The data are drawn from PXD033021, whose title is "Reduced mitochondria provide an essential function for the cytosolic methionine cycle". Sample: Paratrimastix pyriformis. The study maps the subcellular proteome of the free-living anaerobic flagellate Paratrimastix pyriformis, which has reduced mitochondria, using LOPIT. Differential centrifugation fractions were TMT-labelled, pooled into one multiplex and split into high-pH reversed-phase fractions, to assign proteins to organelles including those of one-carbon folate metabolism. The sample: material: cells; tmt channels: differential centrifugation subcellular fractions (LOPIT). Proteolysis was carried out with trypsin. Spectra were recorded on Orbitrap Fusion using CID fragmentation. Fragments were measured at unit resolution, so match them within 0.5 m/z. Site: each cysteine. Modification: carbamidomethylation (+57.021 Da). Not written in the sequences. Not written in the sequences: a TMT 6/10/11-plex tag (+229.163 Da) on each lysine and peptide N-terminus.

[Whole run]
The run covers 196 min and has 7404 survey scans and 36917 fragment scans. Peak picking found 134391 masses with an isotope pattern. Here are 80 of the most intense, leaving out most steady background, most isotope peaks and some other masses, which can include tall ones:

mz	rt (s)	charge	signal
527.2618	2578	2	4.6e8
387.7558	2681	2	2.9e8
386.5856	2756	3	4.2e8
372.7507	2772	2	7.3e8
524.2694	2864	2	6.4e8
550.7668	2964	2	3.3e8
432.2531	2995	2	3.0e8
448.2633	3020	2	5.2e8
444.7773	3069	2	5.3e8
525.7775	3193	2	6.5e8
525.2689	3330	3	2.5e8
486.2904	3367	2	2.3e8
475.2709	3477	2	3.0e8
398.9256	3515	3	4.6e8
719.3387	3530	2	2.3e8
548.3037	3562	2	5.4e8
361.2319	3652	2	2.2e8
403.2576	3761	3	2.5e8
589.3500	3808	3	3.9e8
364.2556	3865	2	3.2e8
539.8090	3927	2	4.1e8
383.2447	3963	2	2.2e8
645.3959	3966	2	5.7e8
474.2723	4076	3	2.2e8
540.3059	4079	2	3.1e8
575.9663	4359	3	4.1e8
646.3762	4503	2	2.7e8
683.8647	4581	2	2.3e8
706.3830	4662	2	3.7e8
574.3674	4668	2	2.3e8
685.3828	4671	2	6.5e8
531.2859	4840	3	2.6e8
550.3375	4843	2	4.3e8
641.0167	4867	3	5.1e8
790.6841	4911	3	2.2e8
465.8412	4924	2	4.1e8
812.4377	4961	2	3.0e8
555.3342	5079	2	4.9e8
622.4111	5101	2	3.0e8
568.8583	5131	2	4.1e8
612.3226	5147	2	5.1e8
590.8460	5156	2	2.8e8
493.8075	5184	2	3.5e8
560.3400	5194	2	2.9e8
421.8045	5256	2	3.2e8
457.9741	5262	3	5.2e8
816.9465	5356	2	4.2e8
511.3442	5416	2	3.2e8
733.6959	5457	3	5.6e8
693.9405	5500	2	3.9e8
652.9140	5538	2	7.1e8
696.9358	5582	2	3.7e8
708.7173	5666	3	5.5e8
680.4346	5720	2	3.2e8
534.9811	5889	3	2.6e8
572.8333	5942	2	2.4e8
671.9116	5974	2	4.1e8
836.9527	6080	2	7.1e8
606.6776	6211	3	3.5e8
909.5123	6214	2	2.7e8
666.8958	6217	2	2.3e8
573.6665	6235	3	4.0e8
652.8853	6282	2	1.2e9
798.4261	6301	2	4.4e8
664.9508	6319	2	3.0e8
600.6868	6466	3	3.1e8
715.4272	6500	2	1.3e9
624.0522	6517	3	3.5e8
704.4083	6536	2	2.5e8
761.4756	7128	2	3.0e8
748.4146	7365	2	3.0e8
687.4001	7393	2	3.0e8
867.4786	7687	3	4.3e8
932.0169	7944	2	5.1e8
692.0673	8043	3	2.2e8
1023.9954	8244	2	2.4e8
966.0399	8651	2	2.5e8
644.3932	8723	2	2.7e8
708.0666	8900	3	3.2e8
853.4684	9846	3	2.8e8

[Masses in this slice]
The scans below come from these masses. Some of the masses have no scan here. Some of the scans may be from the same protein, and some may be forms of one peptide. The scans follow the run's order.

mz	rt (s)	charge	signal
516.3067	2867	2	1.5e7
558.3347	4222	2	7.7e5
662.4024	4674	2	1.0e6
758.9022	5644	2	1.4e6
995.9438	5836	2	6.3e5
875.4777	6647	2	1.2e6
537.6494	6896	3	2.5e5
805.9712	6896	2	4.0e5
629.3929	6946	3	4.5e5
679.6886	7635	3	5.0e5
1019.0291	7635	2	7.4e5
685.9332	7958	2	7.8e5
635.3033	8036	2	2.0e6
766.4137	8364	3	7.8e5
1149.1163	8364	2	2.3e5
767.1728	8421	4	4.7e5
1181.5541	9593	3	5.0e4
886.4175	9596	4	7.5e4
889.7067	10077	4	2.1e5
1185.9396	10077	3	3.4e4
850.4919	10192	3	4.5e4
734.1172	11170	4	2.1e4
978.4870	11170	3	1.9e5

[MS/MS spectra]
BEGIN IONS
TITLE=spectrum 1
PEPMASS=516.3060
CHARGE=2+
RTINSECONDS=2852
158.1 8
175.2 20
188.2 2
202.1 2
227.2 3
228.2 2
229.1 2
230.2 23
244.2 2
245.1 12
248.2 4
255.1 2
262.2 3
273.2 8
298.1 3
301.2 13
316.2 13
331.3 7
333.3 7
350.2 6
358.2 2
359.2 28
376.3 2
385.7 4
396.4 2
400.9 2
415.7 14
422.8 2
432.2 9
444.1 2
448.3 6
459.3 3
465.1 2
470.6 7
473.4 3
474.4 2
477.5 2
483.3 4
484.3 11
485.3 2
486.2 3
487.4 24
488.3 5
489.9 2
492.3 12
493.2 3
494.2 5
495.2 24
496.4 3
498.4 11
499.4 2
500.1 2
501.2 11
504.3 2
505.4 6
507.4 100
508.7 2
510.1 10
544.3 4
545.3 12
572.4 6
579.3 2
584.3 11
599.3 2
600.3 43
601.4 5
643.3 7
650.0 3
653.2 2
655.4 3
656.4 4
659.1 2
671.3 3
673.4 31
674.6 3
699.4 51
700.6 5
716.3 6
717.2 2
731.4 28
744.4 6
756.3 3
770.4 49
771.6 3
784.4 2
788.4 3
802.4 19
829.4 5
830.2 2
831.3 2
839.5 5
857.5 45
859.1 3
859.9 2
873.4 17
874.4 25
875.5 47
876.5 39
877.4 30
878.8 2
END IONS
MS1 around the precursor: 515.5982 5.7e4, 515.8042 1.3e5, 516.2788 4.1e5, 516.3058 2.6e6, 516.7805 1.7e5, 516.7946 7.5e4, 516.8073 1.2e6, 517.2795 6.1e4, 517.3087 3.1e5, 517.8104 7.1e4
Peptide: EQIVASR - 99%
Peak identities:
| m/z | ion |
|---|---|
| 175.2 | y1 |
| 262.2 | y2 |
| 333.3 | y3 |
| 432.2 | y4 |
| 545.3 | y5 |
| 673.4 | y6 |
| 359.2 | b1 |
| 487.4 | b2 |
| 600.3 | b3 |
| 699.4 | b4 |
| 770.4 | b5 |
| 857.5 | b6 |
| 158.1 | y1-NH3 |
| 245.1 | y2-NH3 |
| 316.2 | y3-NH3 |
| 655.4 | y6-H2O |
| 656.4 | y6-NH3 |
| 839.5 | b6-H2O |
| 331.3 | a1 |
| 459.3 | a2 |
| 572.4 | a3 |
| 507.4 | prec-H2O^2 |
| 488.3 | b2 iso1 |
| 601.4 | b3 iso1 |

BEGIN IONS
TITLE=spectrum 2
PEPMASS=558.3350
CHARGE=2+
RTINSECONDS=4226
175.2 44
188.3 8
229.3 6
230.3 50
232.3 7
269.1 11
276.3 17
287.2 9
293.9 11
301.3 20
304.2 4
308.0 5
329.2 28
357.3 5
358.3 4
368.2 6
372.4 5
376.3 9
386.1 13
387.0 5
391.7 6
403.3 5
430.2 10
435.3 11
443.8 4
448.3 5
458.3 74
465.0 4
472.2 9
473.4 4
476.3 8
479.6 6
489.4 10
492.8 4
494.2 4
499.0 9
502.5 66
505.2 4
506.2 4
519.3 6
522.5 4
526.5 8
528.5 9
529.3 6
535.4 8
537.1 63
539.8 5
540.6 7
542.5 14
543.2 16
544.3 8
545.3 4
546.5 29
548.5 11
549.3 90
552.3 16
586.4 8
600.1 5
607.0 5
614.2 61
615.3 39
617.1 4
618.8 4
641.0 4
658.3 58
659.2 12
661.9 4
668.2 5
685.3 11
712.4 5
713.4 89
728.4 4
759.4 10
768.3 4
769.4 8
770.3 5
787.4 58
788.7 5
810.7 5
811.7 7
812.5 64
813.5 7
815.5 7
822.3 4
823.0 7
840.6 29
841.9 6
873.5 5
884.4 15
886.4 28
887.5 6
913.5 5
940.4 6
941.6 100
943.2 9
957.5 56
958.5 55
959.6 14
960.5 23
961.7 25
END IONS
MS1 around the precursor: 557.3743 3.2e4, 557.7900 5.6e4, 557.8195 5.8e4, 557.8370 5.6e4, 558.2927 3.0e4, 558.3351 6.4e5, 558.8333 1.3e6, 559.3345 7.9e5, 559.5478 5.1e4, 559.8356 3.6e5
Peptide: VEVGVVER - 85%
Peak identities:
| m/z | ion |
|---|---|
| 175.2 | y1 |
| 304.2 | y2 |
| 403.3 | y3 |
| 502.5 | y4 |
| 658.3 | y6 |
| 787.4 | y7 |
| 329.2 | b1 |
| 458.3 | b2 |
| 614.2 | b4 |
| 713.4 | b5 |
| 812.5 | b6 |
| 941.6 | b7 |
| 287.2 | y2-NH3 |
| 769.4 | y7-H2O |
| 301.3 | a1 |
| 430.2 | a2 |
| 549.3 | prec-H2O^2 |
| 659.2 | y6 iso1 |
| 813.5 | b6 iso1 |

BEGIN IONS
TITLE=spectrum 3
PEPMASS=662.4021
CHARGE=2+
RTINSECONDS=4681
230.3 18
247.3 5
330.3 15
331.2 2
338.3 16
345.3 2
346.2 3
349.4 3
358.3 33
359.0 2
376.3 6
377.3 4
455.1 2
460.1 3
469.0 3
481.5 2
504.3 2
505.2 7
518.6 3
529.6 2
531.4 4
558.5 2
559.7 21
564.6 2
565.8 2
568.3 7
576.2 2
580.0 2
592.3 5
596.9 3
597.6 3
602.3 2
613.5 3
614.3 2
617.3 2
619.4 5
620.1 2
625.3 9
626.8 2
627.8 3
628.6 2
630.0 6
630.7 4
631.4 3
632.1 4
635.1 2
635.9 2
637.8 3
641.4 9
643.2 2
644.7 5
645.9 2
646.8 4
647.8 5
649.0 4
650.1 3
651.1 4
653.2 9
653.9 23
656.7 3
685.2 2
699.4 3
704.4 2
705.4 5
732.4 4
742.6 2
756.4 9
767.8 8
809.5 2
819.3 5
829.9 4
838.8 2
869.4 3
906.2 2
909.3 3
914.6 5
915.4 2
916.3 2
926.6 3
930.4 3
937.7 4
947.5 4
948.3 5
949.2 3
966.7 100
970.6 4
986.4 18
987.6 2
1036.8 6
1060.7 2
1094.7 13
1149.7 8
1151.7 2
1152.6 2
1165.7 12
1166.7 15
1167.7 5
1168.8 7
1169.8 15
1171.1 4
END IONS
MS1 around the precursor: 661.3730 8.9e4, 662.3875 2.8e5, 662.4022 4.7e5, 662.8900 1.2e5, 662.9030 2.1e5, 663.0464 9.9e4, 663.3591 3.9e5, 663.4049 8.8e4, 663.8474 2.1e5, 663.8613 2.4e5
Peptide: QPLGPSQVLR - 98%
Peak identities:
| m/z | ion |
|---|---|
| 602.3 | y5 |
| 699.4 | y6 |
| 756.4 | y7 |
| 966.7 | y9 |
| 358.3 | b1 |
| 568.3 | b3 |
| 625.3 | b4 |
| 809.5 | b6 |
| 937.7 | b7 |
| 1149.7 | b9 |
| 705.4 | b5-NH3 |
| 330.3 | a1 |
| 653.2 | prec-H2O^2 |

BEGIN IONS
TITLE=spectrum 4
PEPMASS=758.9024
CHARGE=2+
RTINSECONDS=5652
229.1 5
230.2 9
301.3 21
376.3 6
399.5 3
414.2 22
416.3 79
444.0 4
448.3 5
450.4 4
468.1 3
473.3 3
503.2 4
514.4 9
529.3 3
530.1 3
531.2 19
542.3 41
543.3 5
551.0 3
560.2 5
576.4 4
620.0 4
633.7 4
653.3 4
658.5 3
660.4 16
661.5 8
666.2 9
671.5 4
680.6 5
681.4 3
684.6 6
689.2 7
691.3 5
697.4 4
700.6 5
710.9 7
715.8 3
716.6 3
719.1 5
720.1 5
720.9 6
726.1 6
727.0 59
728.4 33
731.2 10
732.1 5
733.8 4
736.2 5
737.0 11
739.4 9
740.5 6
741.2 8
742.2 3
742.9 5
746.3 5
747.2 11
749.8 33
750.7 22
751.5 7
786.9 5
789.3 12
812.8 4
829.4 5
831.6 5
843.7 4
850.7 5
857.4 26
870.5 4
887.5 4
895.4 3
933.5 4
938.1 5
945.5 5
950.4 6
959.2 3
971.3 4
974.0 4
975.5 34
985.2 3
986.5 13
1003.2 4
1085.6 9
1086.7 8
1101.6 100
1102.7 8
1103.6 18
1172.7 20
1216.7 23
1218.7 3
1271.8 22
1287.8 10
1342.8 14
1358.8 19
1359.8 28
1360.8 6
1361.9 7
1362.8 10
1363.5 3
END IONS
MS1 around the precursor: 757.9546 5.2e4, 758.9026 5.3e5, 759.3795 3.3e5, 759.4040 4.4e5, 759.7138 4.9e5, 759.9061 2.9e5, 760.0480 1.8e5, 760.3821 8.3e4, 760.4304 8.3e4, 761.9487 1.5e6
Peptide: ALQWEEDAVAR - 99%
Peak identities:
| m/z | ion |
|---|---|
| 416.3 | y4 |
| 531.2 | y5 |
| 660.4 | y6 |
| 789.3 | y7 |
| 975.5 | y8 |
| 1103.6 | y9 |
| 1216.7 | y10 |
| 301.3 | b1 |
| 414.2 | b2 |
| 542.3 | b3 |
| 728.4 | b4 |
| 857.4 | b5 |
| 986.5 | b6 |
| 1101.6 | b7 |
| 1172.7 | b8 |
| 1271.8 | b9 |
| 1342.8 | b10 |
| 1085.6 | y9-H2O |
| 514.4 | a3 |
| 749.8 | prec-H2O^2 |
| 543.3 | b3 iso1 |
| 661.5 | y6 iso1 |
| 1102.7 | b7 iso1 |

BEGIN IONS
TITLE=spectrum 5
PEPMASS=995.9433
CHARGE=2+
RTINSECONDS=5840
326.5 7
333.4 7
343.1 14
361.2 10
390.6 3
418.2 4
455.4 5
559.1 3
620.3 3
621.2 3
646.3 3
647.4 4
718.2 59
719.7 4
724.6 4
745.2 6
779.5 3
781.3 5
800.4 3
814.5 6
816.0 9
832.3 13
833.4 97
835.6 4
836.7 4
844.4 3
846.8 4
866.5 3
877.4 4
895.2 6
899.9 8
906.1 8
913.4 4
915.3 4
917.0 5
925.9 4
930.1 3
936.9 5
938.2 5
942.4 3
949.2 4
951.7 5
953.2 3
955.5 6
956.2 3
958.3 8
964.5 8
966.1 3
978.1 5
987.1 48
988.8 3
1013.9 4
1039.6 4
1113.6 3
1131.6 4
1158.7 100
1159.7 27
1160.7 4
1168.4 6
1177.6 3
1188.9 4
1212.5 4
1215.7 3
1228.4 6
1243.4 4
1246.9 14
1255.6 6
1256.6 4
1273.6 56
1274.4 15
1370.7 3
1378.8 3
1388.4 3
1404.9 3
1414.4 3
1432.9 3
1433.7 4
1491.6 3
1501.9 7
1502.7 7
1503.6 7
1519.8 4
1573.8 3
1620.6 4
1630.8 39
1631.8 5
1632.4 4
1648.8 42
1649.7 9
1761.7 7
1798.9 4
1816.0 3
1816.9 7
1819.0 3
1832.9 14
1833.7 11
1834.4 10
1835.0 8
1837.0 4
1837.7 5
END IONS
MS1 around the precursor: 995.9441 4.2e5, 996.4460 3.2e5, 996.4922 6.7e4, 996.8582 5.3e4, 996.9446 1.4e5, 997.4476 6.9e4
Peptide: MGANDDYYSWSEPAR - 99%
Peak identities:
| m/z | ion |
|---|---|
| 343.1 | y3 |
| 832.3 | y7 |
| 1158.7 | y9 |
| 1273.6 | y10 |
| 1573.8 | y13 |
| 1630.8 | y14 |
| 816.0 | y14^2 |
| 361.2 | b1 |
| 418.2 | b2 |
| 718.2 | b5 |
| 833.4 | b6 |
| 1246.9 | b9 |
| 1519.8 | b11 |
| 1648.8 | b12 |
| 1816.9 | b14 |
| 455.4 | y4-NH3 |
| 814.5 | y7-H2O |
| 1255.6 | y10-H2O |
| 1370.7 | y11-H2O |
| 1798.9 | b14-H2O |
| 333.4 | a1 |
| 987.1 | prec-H2O^2 |
| 1274.4 | y10 iso1 |
| 1649.7 | b12 iso1 |

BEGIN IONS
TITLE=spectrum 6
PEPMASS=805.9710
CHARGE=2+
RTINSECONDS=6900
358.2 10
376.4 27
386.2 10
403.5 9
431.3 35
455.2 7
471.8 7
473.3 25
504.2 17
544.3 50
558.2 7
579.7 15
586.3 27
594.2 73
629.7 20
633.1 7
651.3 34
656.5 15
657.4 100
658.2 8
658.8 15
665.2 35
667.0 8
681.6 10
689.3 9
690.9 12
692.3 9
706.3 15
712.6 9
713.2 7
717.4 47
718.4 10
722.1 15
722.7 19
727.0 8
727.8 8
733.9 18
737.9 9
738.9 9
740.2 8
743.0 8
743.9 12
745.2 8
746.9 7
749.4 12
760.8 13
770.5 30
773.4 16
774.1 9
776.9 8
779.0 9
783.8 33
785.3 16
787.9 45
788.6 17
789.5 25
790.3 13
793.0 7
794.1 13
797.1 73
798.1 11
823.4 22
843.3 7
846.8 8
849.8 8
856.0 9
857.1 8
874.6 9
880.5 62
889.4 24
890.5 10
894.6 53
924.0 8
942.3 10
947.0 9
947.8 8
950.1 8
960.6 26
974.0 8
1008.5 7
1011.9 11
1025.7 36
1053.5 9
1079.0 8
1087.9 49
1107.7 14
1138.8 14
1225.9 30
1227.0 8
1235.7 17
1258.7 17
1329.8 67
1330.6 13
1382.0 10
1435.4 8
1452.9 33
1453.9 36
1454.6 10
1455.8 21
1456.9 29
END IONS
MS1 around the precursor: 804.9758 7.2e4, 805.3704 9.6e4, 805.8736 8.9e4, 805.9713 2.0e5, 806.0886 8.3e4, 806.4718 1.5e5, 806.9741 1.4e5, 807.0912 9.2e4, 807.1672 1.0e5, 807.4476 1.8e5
Peptide: GVSLMATAFQK - 99%
Peak identities:
| m/z | ion |
|---|---|
| 376.4 | y1 |
| 651.3 | y3 |
| 823.4 | y5 |
| 894.6 | y6 |
| 1025.7 | y7 |
| 1138.8 | y8 |
| 1225.9 | y9 |
| 386.2 | b2 |
| 473.3 | b3 |
| 586.3 | b4 |
| 717.4 | b5 |
| 788.6 | b6 |
| 960.6 | b8 |
| 1107.7 | b9 |
| 1235.7 | b10 |
| 1008.5 | y7-NH3 |
| 455.2 | b3-H2O |
| 770.5 | b6-H2O |
| 797.1 | prec-H2O^2 |
| 718.4 | b5 iso1 |
| 1227.0 | y9 iso1 |

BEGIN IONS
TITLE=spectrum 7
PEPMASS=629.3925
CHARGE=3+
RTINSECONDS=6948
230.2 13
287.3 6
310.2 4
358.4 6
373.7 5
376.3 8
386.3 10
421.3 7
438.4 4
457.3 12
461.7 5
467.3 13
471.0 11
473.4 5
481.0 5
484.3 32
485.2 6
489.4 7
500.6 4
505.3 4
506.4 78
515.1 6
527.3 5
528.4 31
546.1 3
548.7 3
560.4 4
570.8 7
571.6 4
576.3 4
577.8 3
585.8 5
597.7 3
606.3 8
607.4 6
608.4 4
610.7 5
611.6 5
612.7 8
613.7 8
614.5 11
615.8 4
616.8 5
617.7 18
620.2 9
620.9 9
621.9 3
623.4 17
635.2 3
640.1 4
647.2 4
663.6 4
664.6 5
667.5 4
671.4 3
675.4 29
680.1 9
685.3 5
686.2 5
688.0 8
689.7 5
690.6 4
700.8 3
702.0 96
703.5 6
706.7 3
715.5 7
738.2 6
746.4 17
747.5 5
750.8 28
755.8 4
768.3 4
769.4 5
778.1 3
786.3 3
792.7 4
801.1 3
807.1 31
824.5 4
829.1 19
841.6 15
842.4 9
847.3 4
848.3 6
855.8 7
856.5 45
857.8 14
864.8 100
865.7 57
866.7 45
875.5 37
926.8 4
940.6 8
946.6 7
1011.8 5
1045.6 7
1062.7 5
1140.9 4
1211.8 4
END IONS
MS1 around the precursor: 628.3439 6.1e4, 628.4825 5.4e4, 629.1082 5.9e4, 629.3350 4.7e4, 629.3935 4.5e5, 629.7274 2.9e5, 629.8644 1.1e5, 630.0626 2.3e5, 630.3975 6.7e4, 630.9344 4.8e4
Peptide: GVAAFAEAVKPLVR - 99%
Peak identities:
| m/z | ion |
|---|---|
| 484.3 | y4 |
| 841.6 | y5 |
| 940.6 | y6 |
| 471.0 | y6^2 |
| 1011.8 | y7 |
| 506.4 | y7^2 |
| 1211.8 | y9 |
| 606.3 | y9^2 |
| 680.1 | y10^2 |
| 715.5 | y11^2 |
| 287.3 | b1 |
| 386.3 | b2 |
| 457.3 | b3 |
| 528.4 | b4 |
| 675.4 | b5 |
| 746.4 | b6 |
| 875.5 | b7 |
| 946.6 | b8 |
| 1045.6 | b9 |
| 702.0 | b10^2 |
| 807.1 | b12^2 |
| 856.5 | b13^2 |
| 467.3 | y4-NH3 |
| 358.4 | a2 |
| 750.8 | y12^2 or b11^2 |
| 623.4 | prec-H2O^3 |
| 485.2 | y4 iso1 |
| 747.5 | b6 iso1 |
| 842.4 | y5 iso1 |

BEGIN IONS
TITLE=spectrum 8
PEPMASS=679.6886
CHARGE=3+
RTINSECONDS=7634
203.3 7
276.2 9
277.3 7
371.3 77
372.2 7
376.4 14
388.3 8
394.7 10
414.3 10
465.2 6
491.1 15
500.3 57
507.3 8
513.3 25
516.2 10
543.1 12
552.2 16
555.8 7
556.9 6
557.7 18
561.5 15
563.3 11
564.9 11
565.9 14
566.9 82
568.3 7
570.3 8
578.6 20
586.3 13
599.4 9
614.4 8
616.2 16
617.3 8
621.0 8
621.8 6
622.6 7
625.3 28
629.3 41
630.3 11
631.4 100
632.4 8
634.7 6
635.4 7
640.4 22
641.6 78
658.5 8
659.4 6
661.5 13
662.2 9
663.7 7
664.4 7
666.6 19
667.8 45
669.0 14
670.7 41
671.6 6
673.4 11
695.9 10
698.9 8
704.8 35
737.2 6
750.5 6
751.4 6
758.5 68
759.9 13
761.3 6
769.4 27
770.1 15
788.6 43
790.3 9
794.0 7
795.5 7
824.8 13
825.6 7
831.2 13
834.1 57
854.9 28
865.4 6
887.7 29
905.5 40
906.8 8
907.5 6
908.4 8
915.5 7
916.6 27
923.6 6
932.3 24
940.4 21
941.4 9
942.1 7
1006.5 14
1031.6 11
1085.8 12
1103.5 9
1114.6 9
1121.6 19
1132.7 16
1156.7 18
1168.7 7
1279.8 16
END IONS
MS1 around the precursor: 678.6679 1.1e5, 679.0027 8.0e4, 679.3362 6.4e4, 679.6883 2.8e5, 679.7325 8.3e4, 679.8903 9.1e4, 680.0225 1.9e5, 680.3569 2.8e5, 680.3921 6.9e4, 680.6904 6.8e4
Peptide: ALVGAFQDTFEEEPVR - 99%
Peak identities:
| m/z | ion |
|---|---|
| 371.3 | y3 |
| 500.3 | y4 |
| 629.3 | y5 |
| 758.5 | y6 |
| 905.5 | y7 |
| 1006.5 | y8 |
| 1121.6 | y9 |
| 561.5 | y9^2 |
| 625.3 | y10^2 |
| 698.9 | y11^2 |
| 414.3 | b2 |
| 513.3 | b3 |
| 570.3 | b4 |
| 641.6 | b5 |
| 788.6 | b6 |
| 916.6 | b7 |
| 1031.6 | b8 |
| 516.2 | b8^2 |
| 1132.7 | b9 |
| 566.9 | b9^2 |
| 1279.8 | b10 |
| 640.4 | b10^2 |
| 704.8 | b11^2 |
| 769.4 | b12^2 |
| 834.1 | b13^2 |
| 932.3 | b15^2 |
| 507.3 | b8-H2O^2 |
| 1114.6 | b9-H2O |
| 631.4 | b10-H2O^2 |
| 372.2 | y3 iso1 |
| 630.3 | y5 iso1 |

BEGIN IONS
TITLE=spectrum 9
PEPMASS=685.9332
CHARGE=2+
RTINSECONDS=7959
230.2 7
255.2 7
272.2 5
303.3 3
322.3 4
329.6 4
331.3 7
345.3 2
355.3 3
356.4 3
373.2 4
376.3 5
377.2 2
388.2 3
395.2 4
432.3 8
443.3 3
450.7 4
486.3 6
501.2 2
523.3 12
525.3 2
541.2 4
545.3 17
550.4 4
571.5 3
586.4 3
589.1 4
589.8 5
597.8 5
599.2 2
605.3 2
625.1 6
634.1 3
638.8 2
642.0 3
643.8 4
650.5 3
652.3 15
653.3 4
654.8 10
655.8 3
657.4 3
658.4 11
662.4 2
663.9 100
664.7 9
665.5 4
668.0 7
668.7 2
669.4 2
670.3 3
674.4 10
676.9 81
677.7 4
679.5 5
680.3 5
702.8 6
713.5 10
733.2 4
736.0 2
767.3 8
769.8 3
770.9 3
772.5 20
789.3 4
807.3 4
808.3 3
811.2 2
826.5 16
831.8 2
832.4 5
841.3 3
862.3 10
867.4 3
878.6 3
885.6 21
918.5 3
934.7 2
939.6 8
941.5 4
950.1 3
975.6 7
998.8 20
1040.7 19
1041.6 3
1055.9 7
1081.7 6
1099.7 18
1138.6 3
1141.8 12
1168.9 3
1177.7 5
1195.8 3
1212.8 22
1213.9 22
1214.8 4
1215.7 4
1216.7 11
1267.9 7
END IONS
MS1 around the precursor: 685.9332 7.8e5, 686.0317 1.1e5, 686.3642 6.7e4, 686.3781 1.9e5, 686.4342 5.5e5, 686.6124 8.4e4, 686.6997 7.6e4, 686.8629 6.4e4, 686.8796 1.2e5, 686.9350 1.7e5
Peptide: TTLLNLLTPR - 99%
Peak identities:
| m/z | ion |
|---|---|
| 272.2 | y2 |
| 373.2 | y3 |
| 486.3 | y4 |
| 713.5 | y6 |
| 826.5 | y7 |
| 939.6 | y8 |
| 1040.7 | y9 |
| 331.3 | b1 |
| 432.3 | b2 |
| 545.3 | b3 |
| 658.4 | b4 |
| 772.5 | b5 |
| 885.6 | b6 |
| 998.8 | b7 |
| 1099.7 | b8 |
| 1081.7 | b8-H2O |
| 303.3 | a1 |
| 676.9 | prec-H2O^2 |
| 1041.6 | y9 iso1 |

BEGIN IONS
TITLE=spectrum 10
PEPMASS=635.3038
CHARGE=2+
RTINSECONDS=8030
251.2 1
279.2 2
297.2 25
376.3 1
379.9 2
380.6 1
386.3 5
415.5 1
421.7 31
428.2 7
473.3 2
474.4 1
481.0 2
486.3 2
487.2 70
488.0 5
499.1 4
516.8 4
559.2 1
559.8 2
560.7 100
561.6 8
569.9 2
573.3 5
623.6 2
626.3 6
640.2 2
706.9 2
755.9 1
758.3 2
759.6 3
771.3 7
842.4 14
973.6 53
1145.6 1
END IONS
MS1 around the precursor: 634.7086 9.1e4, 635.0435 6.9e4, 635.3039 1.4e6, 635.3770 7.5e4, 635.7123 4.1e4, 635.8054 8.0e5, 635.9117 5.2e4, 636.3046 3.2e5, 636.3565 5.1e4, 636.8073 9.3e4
Peptide: GAGPQMAMFM - 99%
Peak identities:
| m/z | ion |
|---|---|
| 297.2 | y2 |
| 428.2 | y3 |
| 499.1 | y4 |
| 758.3 | y6 |
| 771.3 | b6 |
| 842.4 | b7 |
| 973.6 | b8 |
| 481.0 | y4-H2O |
| 626.3 | prec-H2O^2 |

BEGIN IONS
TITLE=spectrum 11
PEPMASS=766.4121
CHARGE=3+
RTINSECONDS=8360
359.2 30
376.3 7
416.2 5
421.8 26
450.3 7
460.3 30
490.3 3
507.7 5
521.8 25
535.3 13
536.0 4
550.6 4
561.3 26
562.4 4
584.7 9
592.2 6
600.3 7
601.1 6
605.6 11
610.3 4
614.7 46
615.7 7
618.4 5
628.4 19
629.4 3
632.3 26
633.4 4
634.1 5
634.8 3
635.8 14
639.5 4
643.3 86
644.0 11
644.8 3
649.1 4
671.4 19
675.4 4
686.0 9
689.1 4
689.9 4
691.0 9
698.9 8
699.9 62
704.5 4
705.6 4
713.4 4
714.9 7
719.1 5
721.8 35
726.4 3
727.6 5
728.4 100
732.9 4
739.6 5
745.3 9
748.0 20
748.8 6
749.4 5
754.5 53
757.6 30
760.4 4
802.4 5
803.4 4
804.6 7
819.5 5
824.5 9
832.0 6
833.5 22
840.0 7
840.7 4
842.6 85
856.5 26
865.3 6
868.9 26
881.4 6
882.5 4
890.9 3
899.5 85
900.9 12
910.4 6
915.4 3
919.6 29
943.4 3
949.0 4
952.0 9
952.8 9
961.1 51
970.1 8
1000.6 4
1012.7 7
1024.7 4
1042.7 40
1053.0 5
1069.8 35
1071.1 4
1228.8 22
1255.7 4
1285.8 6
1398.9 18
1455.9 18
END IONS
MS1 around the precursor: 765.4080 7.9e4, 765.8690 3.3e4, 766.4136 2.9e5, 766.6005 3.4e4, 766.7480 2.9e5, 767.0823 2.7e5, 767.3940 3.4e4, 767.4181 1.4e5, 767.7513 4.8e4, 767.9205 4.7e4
Peptide: IQGAEQWWGLGPIATTPSR - 99%
Peak identities:
| m/z | ion |
|---|---|
| 359.2 | y3 |
| 460.3 | y4 |
| 561.3 | y5 |
| 632.3 | y6 |
| 745.3 | y7 |
| 842.6 | y8 |
| 421.8 | y8^2 |
| 899.5 | y9 |
| 450.3 | y9^2 |
| 1012.7 | y10 |
| 1069.8 | y11 |
| 535.3 | y11^2 |
| 1255.7 | y12 |
| 628.4 | y12^2 |
| 721.8 | y13^2 |
| 856.5 | b6 |
| 1042.7 | b7 |
| 1228.8 | b8 |
| 1285.8 | b9 |
| 643.3 | b9^2 |
| 1398.9 | b10 |
| 699.9 | b10^2 |
| 1455.9 | b11 |
| 833.5 | b13^2 |
| 868.9 | b14^2 |
| 919.6 | b15^2 |
| 970.1 | b16^2 |
| 691.0 | b10-H2O^2 |
| 961.1 | b16-H2O^2 |
| 728.4 | b5 or b11^2 |
| 824.5 | y8-H2O or b13-H2O^2 |
| 562.4 | y5 iso1 |
| 633.4 | y6 iso1 |

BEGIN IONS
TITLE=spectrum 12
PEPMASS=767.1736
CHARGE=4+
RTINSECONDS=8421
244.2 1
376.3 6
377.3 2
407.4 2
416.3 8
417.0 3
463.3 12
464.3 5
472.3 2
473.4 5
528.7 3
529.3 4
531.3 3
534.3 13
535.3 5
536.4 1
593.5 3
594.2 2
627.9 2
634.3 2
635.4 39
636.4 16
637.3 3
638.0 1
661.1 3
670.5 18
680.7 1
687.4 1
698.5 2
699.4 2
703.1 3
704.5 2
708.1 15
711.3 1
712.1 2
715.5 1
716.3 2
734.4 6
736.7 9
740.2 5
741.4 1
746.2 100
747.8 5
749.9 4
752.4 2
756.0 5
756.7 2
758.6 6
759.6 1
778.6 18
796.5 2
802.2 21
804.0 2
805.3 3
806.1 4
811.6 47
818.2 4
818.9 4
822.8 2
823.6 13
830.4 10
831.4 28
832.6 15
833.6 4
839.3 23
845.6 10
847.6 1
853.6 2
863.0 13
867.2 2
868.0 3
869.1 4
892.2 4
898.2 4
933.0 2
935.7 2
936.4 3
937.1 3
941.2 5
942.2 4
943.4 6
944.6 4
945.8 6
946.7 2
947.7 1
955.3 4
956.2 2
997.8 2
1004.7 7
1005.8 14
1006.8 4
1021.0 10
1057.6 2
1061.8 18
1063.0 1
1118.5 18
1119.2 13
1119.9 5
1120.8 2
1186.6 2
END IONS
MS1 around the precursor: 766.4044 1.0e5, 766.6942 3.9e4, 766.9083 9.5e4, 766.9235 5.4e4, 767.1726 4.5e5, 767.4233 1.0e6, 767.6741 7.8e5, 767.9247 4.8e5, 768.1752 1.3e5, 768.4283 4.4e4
Peptide: DADLADLIEFVGRPEHLNPVTASK - 99%
Peak identities:
| m/z | ion |
|---|---|
| 376.3 | y1 |
| 463.3 | y2 |
| 534.3 | y3 |
| 635.4 | y4 |
| 734.4 | y5 |
| 831.4 | y6 |
| 818.2 | y13^2 |
| 941.2 | y15^2 |
| 1005.8 | y16^2 |
| 746.2 | y18^3 |
| 531.3 | b3 |
| 830.4 | b6 |
| 943.4 | b7 |
| 1004.7 | b16^2 |
| 416.3 | b2 or y6^2 |
| 1118.5 | y18^2 or b18^2 |
| 377.3 | y1 iso1 |
| 464.3 | y2 iso1 |
| 535.3 | y3 iso1 |
| 636.4 | y4 iso1 |
| 832.6 | y6 iso1 |

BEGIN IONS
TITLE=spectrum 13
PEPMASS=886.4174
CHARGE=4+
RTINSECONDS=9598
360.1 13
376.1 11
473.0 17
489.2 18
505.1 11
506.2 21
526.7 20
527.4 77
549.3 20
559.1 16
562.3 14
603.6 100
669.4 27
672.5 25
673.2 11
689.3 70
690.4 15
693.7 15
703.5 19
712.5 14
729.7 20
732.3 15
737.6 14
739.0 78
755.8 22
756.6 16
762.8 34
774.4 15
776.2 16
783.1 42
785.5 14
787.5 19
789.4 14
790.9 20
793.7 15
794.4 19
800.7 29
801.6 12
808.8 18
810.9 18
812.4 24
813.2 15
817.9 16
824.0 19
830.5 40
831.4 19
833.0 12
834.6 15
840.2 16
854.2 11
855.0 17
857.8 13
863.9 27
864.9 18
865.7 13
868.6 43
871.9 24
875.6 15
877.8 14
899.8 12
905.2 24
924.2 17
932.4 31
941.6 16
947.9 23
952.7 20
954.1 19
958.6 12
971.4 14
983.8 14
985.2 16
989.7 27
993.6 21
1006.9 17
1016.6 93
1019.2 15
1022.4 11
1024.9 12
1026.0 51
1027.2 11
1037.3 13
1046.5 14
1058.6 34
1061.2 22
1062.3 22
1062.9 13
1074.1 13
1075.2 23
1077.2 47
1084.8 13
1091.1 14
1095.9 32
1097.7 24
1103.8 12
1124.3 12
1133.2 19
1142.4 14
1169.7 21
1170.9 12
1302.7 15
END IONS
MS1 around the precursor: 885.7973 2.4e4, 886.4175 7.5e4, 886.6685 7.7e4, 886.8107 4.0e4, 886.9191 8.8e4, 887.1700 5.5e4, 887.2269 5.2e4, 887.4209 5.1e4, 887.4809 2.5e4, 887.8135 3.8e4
Peptide: GTTPTLEEFMSAANEELDPYANDQSELGQR - 90%
Peak identities:
| m/z | ion |
|---|---|
| 360.1 | y3 |
| 689.3 | y6 |
| 932.4 | y8 |
| 1046.5 | y9 |
| 989.7 | y17^2 |
| 1024.9 | y18^2 |
| 1169.7 | y21^2 |
| 489.2 | b3 |
| 1058.6 | b8 |
| 905.2 | b15^2 |
| 1026.0 | b17^2 |
| 690.4 | y6 iso1 |

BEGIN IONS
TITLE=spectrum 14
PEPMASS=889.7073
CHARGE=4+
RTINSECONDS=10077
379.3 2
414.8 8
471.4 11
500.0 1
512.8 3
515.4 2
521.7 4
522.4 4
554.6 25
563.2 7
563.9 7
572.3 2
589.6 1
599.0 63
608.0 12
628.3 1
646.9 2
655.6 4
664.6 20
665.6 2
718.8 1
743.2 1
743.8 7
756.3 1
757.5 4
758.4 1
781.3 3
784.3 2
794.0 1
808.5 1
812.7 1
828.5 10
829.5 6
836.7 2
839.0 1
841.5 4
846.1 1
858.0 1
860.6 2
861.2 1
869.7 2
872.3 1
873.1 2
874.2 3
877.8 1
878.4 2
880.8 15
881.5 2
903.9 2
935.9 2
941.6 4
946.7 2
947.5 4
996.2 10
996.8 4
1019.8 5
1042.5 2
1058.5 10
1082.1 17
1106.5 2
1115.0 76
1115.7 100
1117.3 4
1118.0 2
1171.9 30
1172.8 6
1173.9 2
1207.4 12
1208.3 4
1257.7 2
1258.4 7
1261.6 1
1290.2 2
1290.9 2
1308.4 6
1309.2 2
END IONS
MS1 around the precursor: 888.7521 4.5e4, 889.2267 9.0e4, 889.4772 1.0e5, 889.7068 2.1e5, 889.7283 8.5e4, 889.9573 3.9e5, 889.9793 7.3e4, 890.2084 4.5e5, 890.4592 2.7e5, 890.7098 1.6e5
Peptide: LTALEALTTALPDFAEQSTQALDAHSPEETR - 90%
Peak identities:
| m/z | ion |
|---|---|
| 1115.0 | y20^2 |
| 1171.9 | y21^2 |
| 1207.4 | y22^2 |
| 1257.7 | y23^2 |
| 1308.4 | y24^2 |
| 757.5 | b5 |
| 828.5 | b6 |
| 414.8 | b6^2 |
| 941.6 | b7 |
| 471.4 | b7^2 |
| 608.0 | b10^2 |
| 664.6 | b11^2 |
| 1258.4 | b22^2 |
| 758.4 | b5 iso1 |
| 829.5 | b6 iso1 |

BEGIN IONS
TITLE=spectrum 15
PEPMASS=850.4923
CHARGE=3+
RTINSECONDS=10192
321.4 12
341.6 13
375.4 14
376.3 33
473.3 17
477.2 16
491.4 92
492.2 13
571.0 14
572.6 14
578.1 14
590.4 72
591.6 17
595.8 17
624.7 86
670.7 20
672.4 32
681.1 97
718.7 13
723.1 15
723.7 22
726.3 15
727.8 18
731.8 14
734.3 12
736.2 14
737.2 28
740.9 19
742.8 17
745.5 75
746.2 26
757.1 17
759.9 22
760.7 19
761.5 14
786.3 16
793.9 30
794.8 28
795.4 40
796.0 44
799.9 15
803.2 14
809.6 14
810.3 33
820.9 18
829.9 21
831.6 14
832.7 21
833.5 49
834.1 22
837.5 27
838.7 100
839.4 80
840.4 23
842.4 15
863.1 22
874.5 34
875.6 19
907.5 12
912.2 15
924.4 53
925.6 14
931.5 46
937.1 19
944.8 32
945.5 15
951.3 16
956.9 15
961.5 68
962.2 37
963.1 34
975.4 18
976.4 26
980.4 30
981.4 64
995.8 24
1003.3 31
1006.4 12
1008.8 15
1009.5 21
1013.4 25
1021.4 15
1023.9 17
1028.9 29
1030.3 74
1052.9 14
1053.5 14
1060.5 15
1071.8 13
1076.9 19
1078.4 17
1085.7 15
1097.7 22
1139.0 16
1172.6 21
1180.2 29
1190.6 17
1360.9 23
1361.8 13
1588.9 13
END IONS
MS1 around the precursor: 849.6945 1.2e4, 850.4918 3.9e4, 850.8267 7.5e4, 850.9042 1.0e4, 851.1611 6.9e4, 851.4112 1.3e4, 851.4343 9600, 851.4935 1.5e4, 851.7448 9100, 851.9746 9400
Peptide: VTFLTALTNGLEVSNGLVDK - 99%
Peak identities:
| m/z | ion |
|---|---|
| 376.3 | y1 |
| 491.4 | y2 |
| 590.4 | y3 |
| 874.5 | y6 |
| 961.5 | y7 |
| 975.4 | b7 |
| 1076.9 | b8 |
| 1190.6 | b9 |
| 624.7 | b10^2 |
| 1360.9 | b11 |
| 681.1 | b11^2 |
| 745.5 | b12^2 |
| 1588.9 | b13 |
| 795.4 | b13^2 |
| 838.7 | b14^2 |
| 924.4 | b16^2 |
| 1030.3 | b18^2 |
| 473.3 | y2-H2O |
| 1060.5 | y8 or y18^2 |
| 1172.6 | y9-NH3 or b9-H2O |
| 492.2 | y2 iso1 |
| 591.6 | y3 iso1 |
| 875.6 | y6 iso1 |
| 1361.8 | b11 iso1 |

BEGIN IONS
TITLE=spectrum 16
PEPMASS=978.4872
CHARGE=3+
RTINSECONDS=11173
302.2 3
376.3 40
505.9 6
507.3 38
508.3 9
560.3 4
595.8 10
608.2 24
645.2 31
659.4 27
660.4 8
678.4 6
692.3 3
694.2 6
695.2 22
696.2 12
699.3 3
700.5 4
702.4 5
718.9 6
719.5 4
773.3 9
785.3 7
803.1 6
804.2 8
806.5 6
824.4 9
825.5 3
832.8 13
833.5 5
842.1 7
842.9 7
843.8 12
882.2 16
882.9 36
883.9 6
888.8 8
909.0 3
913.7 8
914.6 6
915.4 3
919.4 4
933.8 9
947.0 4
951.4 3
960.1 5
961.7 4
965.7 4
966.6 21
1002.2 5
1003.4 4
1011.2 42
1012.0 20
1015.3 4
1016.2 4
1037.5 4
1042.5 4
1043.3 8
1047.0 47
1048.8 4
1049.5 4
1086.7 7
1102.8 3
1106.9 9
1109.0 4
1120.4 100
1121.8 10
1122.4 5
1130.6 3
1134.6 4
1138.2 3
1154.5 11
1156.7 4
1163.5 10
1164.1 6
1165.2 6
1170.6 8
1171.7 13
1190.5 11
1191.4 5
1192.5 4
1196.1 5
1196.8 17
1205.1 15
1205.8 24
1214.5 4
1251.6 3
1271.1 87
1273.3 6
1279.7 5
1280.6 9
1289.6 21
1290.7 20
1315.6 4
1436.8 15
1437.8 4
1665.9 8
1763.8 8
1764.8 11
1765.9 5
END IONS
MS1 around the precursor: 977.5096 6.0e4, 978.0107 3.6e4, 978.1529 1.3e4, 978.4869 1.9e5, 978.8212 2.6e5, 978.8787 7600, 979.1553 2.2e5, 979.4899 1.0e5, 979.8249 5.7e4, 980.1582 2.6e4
Peptide: DQTQADCAAVFDLVQEAFSTMK - 99%
Peak identities:
| m/z | ion |
|---|---|
| 376.3 | y1 |
| 507.3 | y2 |
| 608.2 | y3 |
| 695.2 | y4 |
| 1042.5 | y7 |
| 1170.6 | y8 |
| 702.4 | b4 |
| 773.3 | b5 |
| 1190.5 | b9 |
| 595.8 | b9^2 |
| 1289.6 | b10 |
| 645.2 | b10^2 |
| 1436.8 | b11 |
| 718.9 | b11^2 |
| 832.8 | b13^2 |
| 1763.8 | b14 |
| 882.2 | b14^2 |
| 1011.2 | b16^2 |
| 1120.4 | b18^2 |
| 1163.5 | b19^2 |
| 1279.7 | b21^2 |
| 678.4 | y4-NH3 |
| 1251.6 | y9-H2O |
| 1171.7 | y19-H2O^2 |
| 1154.5 | b19-H2O^2 |
| 1205.1 | b20-H2O^2 |
| 508.3 | y2 iso1 |
| 696.2 | y4 iso1 |
| 1191.4 | b9 iso1 |
| 1290.7 | b10 iso1 |
| 1437.8 | b11 iso1 |

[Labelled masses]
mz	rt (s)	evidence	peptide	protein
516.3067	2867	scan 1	EQIVASR	GNAT family N-acetyltransferase (A0ABQ8UJT6)
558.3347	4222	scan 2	VEVGVVER	DNA double-strand break repair Rad50 ATPase (A0ABQ8UKV2)
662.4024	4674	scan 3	QPLGPSQVLR	DNA double-strand break repair Rad50 ATPase (A0ABQ8UKV2)
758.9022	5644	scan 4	ALQWEEDAVAR	DNA double-strand break repair Rad50 ATPase (A0ABQ8UKV2)
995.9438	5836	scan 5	MGANDDYYSWSEPAR	DNA double-strand break repair Rad50 ATPase (A0ABQ8UKV2)
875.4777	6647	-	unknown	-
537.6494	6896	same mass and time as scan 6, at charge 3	GVSLMATAFQK	DNA double-strand break repair Rad50 ATPase (A0ABQ8UKV2)
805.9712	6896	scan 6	GVSLMATAFQK	DNA double-strand break repair Rad50 ATPase (A0ABQ8UKV2)
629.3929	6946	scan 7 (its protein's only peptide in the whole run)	GVAAFAEAVKPLVR	Endonuclease 4 (A0ABQ8UPP8) (rests on one peptide)
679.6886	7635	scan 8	ALVGAFQDTFEEEPVR	DNA double-strand break repair Rad50 ATPase (A0ABQ8UKV2)
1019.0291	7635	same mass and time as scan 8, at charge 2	ALVGAFQDTFEEEPVR	DNA double-strand break repair Rad50 ATPase (A0ABQ8UKV2)
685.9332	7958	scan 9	TTLLNLLTPR	DNA double-strand break repair Rad50 ATPase (A0ABQ8UKV2)
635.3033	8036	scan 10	GAGPQMAMFM	COP9 signalosome complex subunit 6 (A0ABQ8U741)
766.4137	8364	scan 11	IQGAEQWWGLGPIATTPSR	GNAT family N-acetyltransferase (A0ABQ8UJT6)
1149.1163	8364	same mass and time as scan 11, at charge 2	IQGAEQWWGLGPIATTPSR	GNAT family N-acetyltransferase (A0ABQ8UJT6)
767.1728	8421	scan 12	DADLADLIEFVGRPEHLNPVTASK	DNA double-strand break repair Rad50 ATPase (A0ABQ8UKV2)
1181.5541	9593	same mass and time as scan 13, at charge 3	GTTPTLEEFMSAANEELDPYANDQSELGQR	DNA double-strand break repair Rad50 ATPase (A0ABQ8UKV2)
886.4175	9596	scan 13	GTTPTLEEFMSAANEELDPYANDQSELGQR	DNA double-strand break repair Rad50 ATPase (A0ABQ8UKV2)
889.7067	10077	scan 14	LTALEALTTALPDFAEQSTQALDAHSPEETR	DNA double-strand break repair Rad50 ATPase (A0ABQ8UKV2)
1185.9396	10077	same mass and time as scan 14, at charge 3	LTALEALTTALPDFAEQSTQALDAHSPEETR	DNA double-strand break repair Rad50 ATPase (A0ABQ8UKV2)
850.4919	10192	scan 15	VTFLTALTNGLEVSNGLVDK	COP9 signalosome complex subunit 6 (A0ABQ8U741)
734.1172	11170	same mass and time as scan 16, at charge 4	DQTQADCAAVFDLVQEAFSTMK	GNAT family N-acetyltransferase (A0ABQ8UJT6)
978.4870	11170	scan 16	DQTQADCAAVFDLVQEAFSTMK	GNAT family N-acetyltransferase (A0ABQ8UJT6)

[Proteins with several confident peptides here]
- Scans 1, 11 and 16: 3 peptides of GNAT family N-acetyltransferase (PAPYR_6172, A0ABQ8UJT6). These scans cover residues 8-29, 35-41 and 70-88 of its 169 residues.
- Scans 2, 3, 4, 5, 6, 8, 9, 12, 13 and 14: 10 peptides of DNA double-strand break repair Rad50 ATPase (PAPYR_5885, A0ABQ8UKV2). These scans cover residues 1003-1012, 1241-1251, 1382-1411, 1453-1467, 1574-1620, 1745-1768, 1970-1980, 2594-2601 and 2719-2728 of its 12595 residues.
- Scans 10 and 15: 2 peptides of COP9 signalosome complex subunit 6 (PAPYR_9904, A0ABQ8U741). These scans cover residues 252-271 and 282-291 of its 291 residues.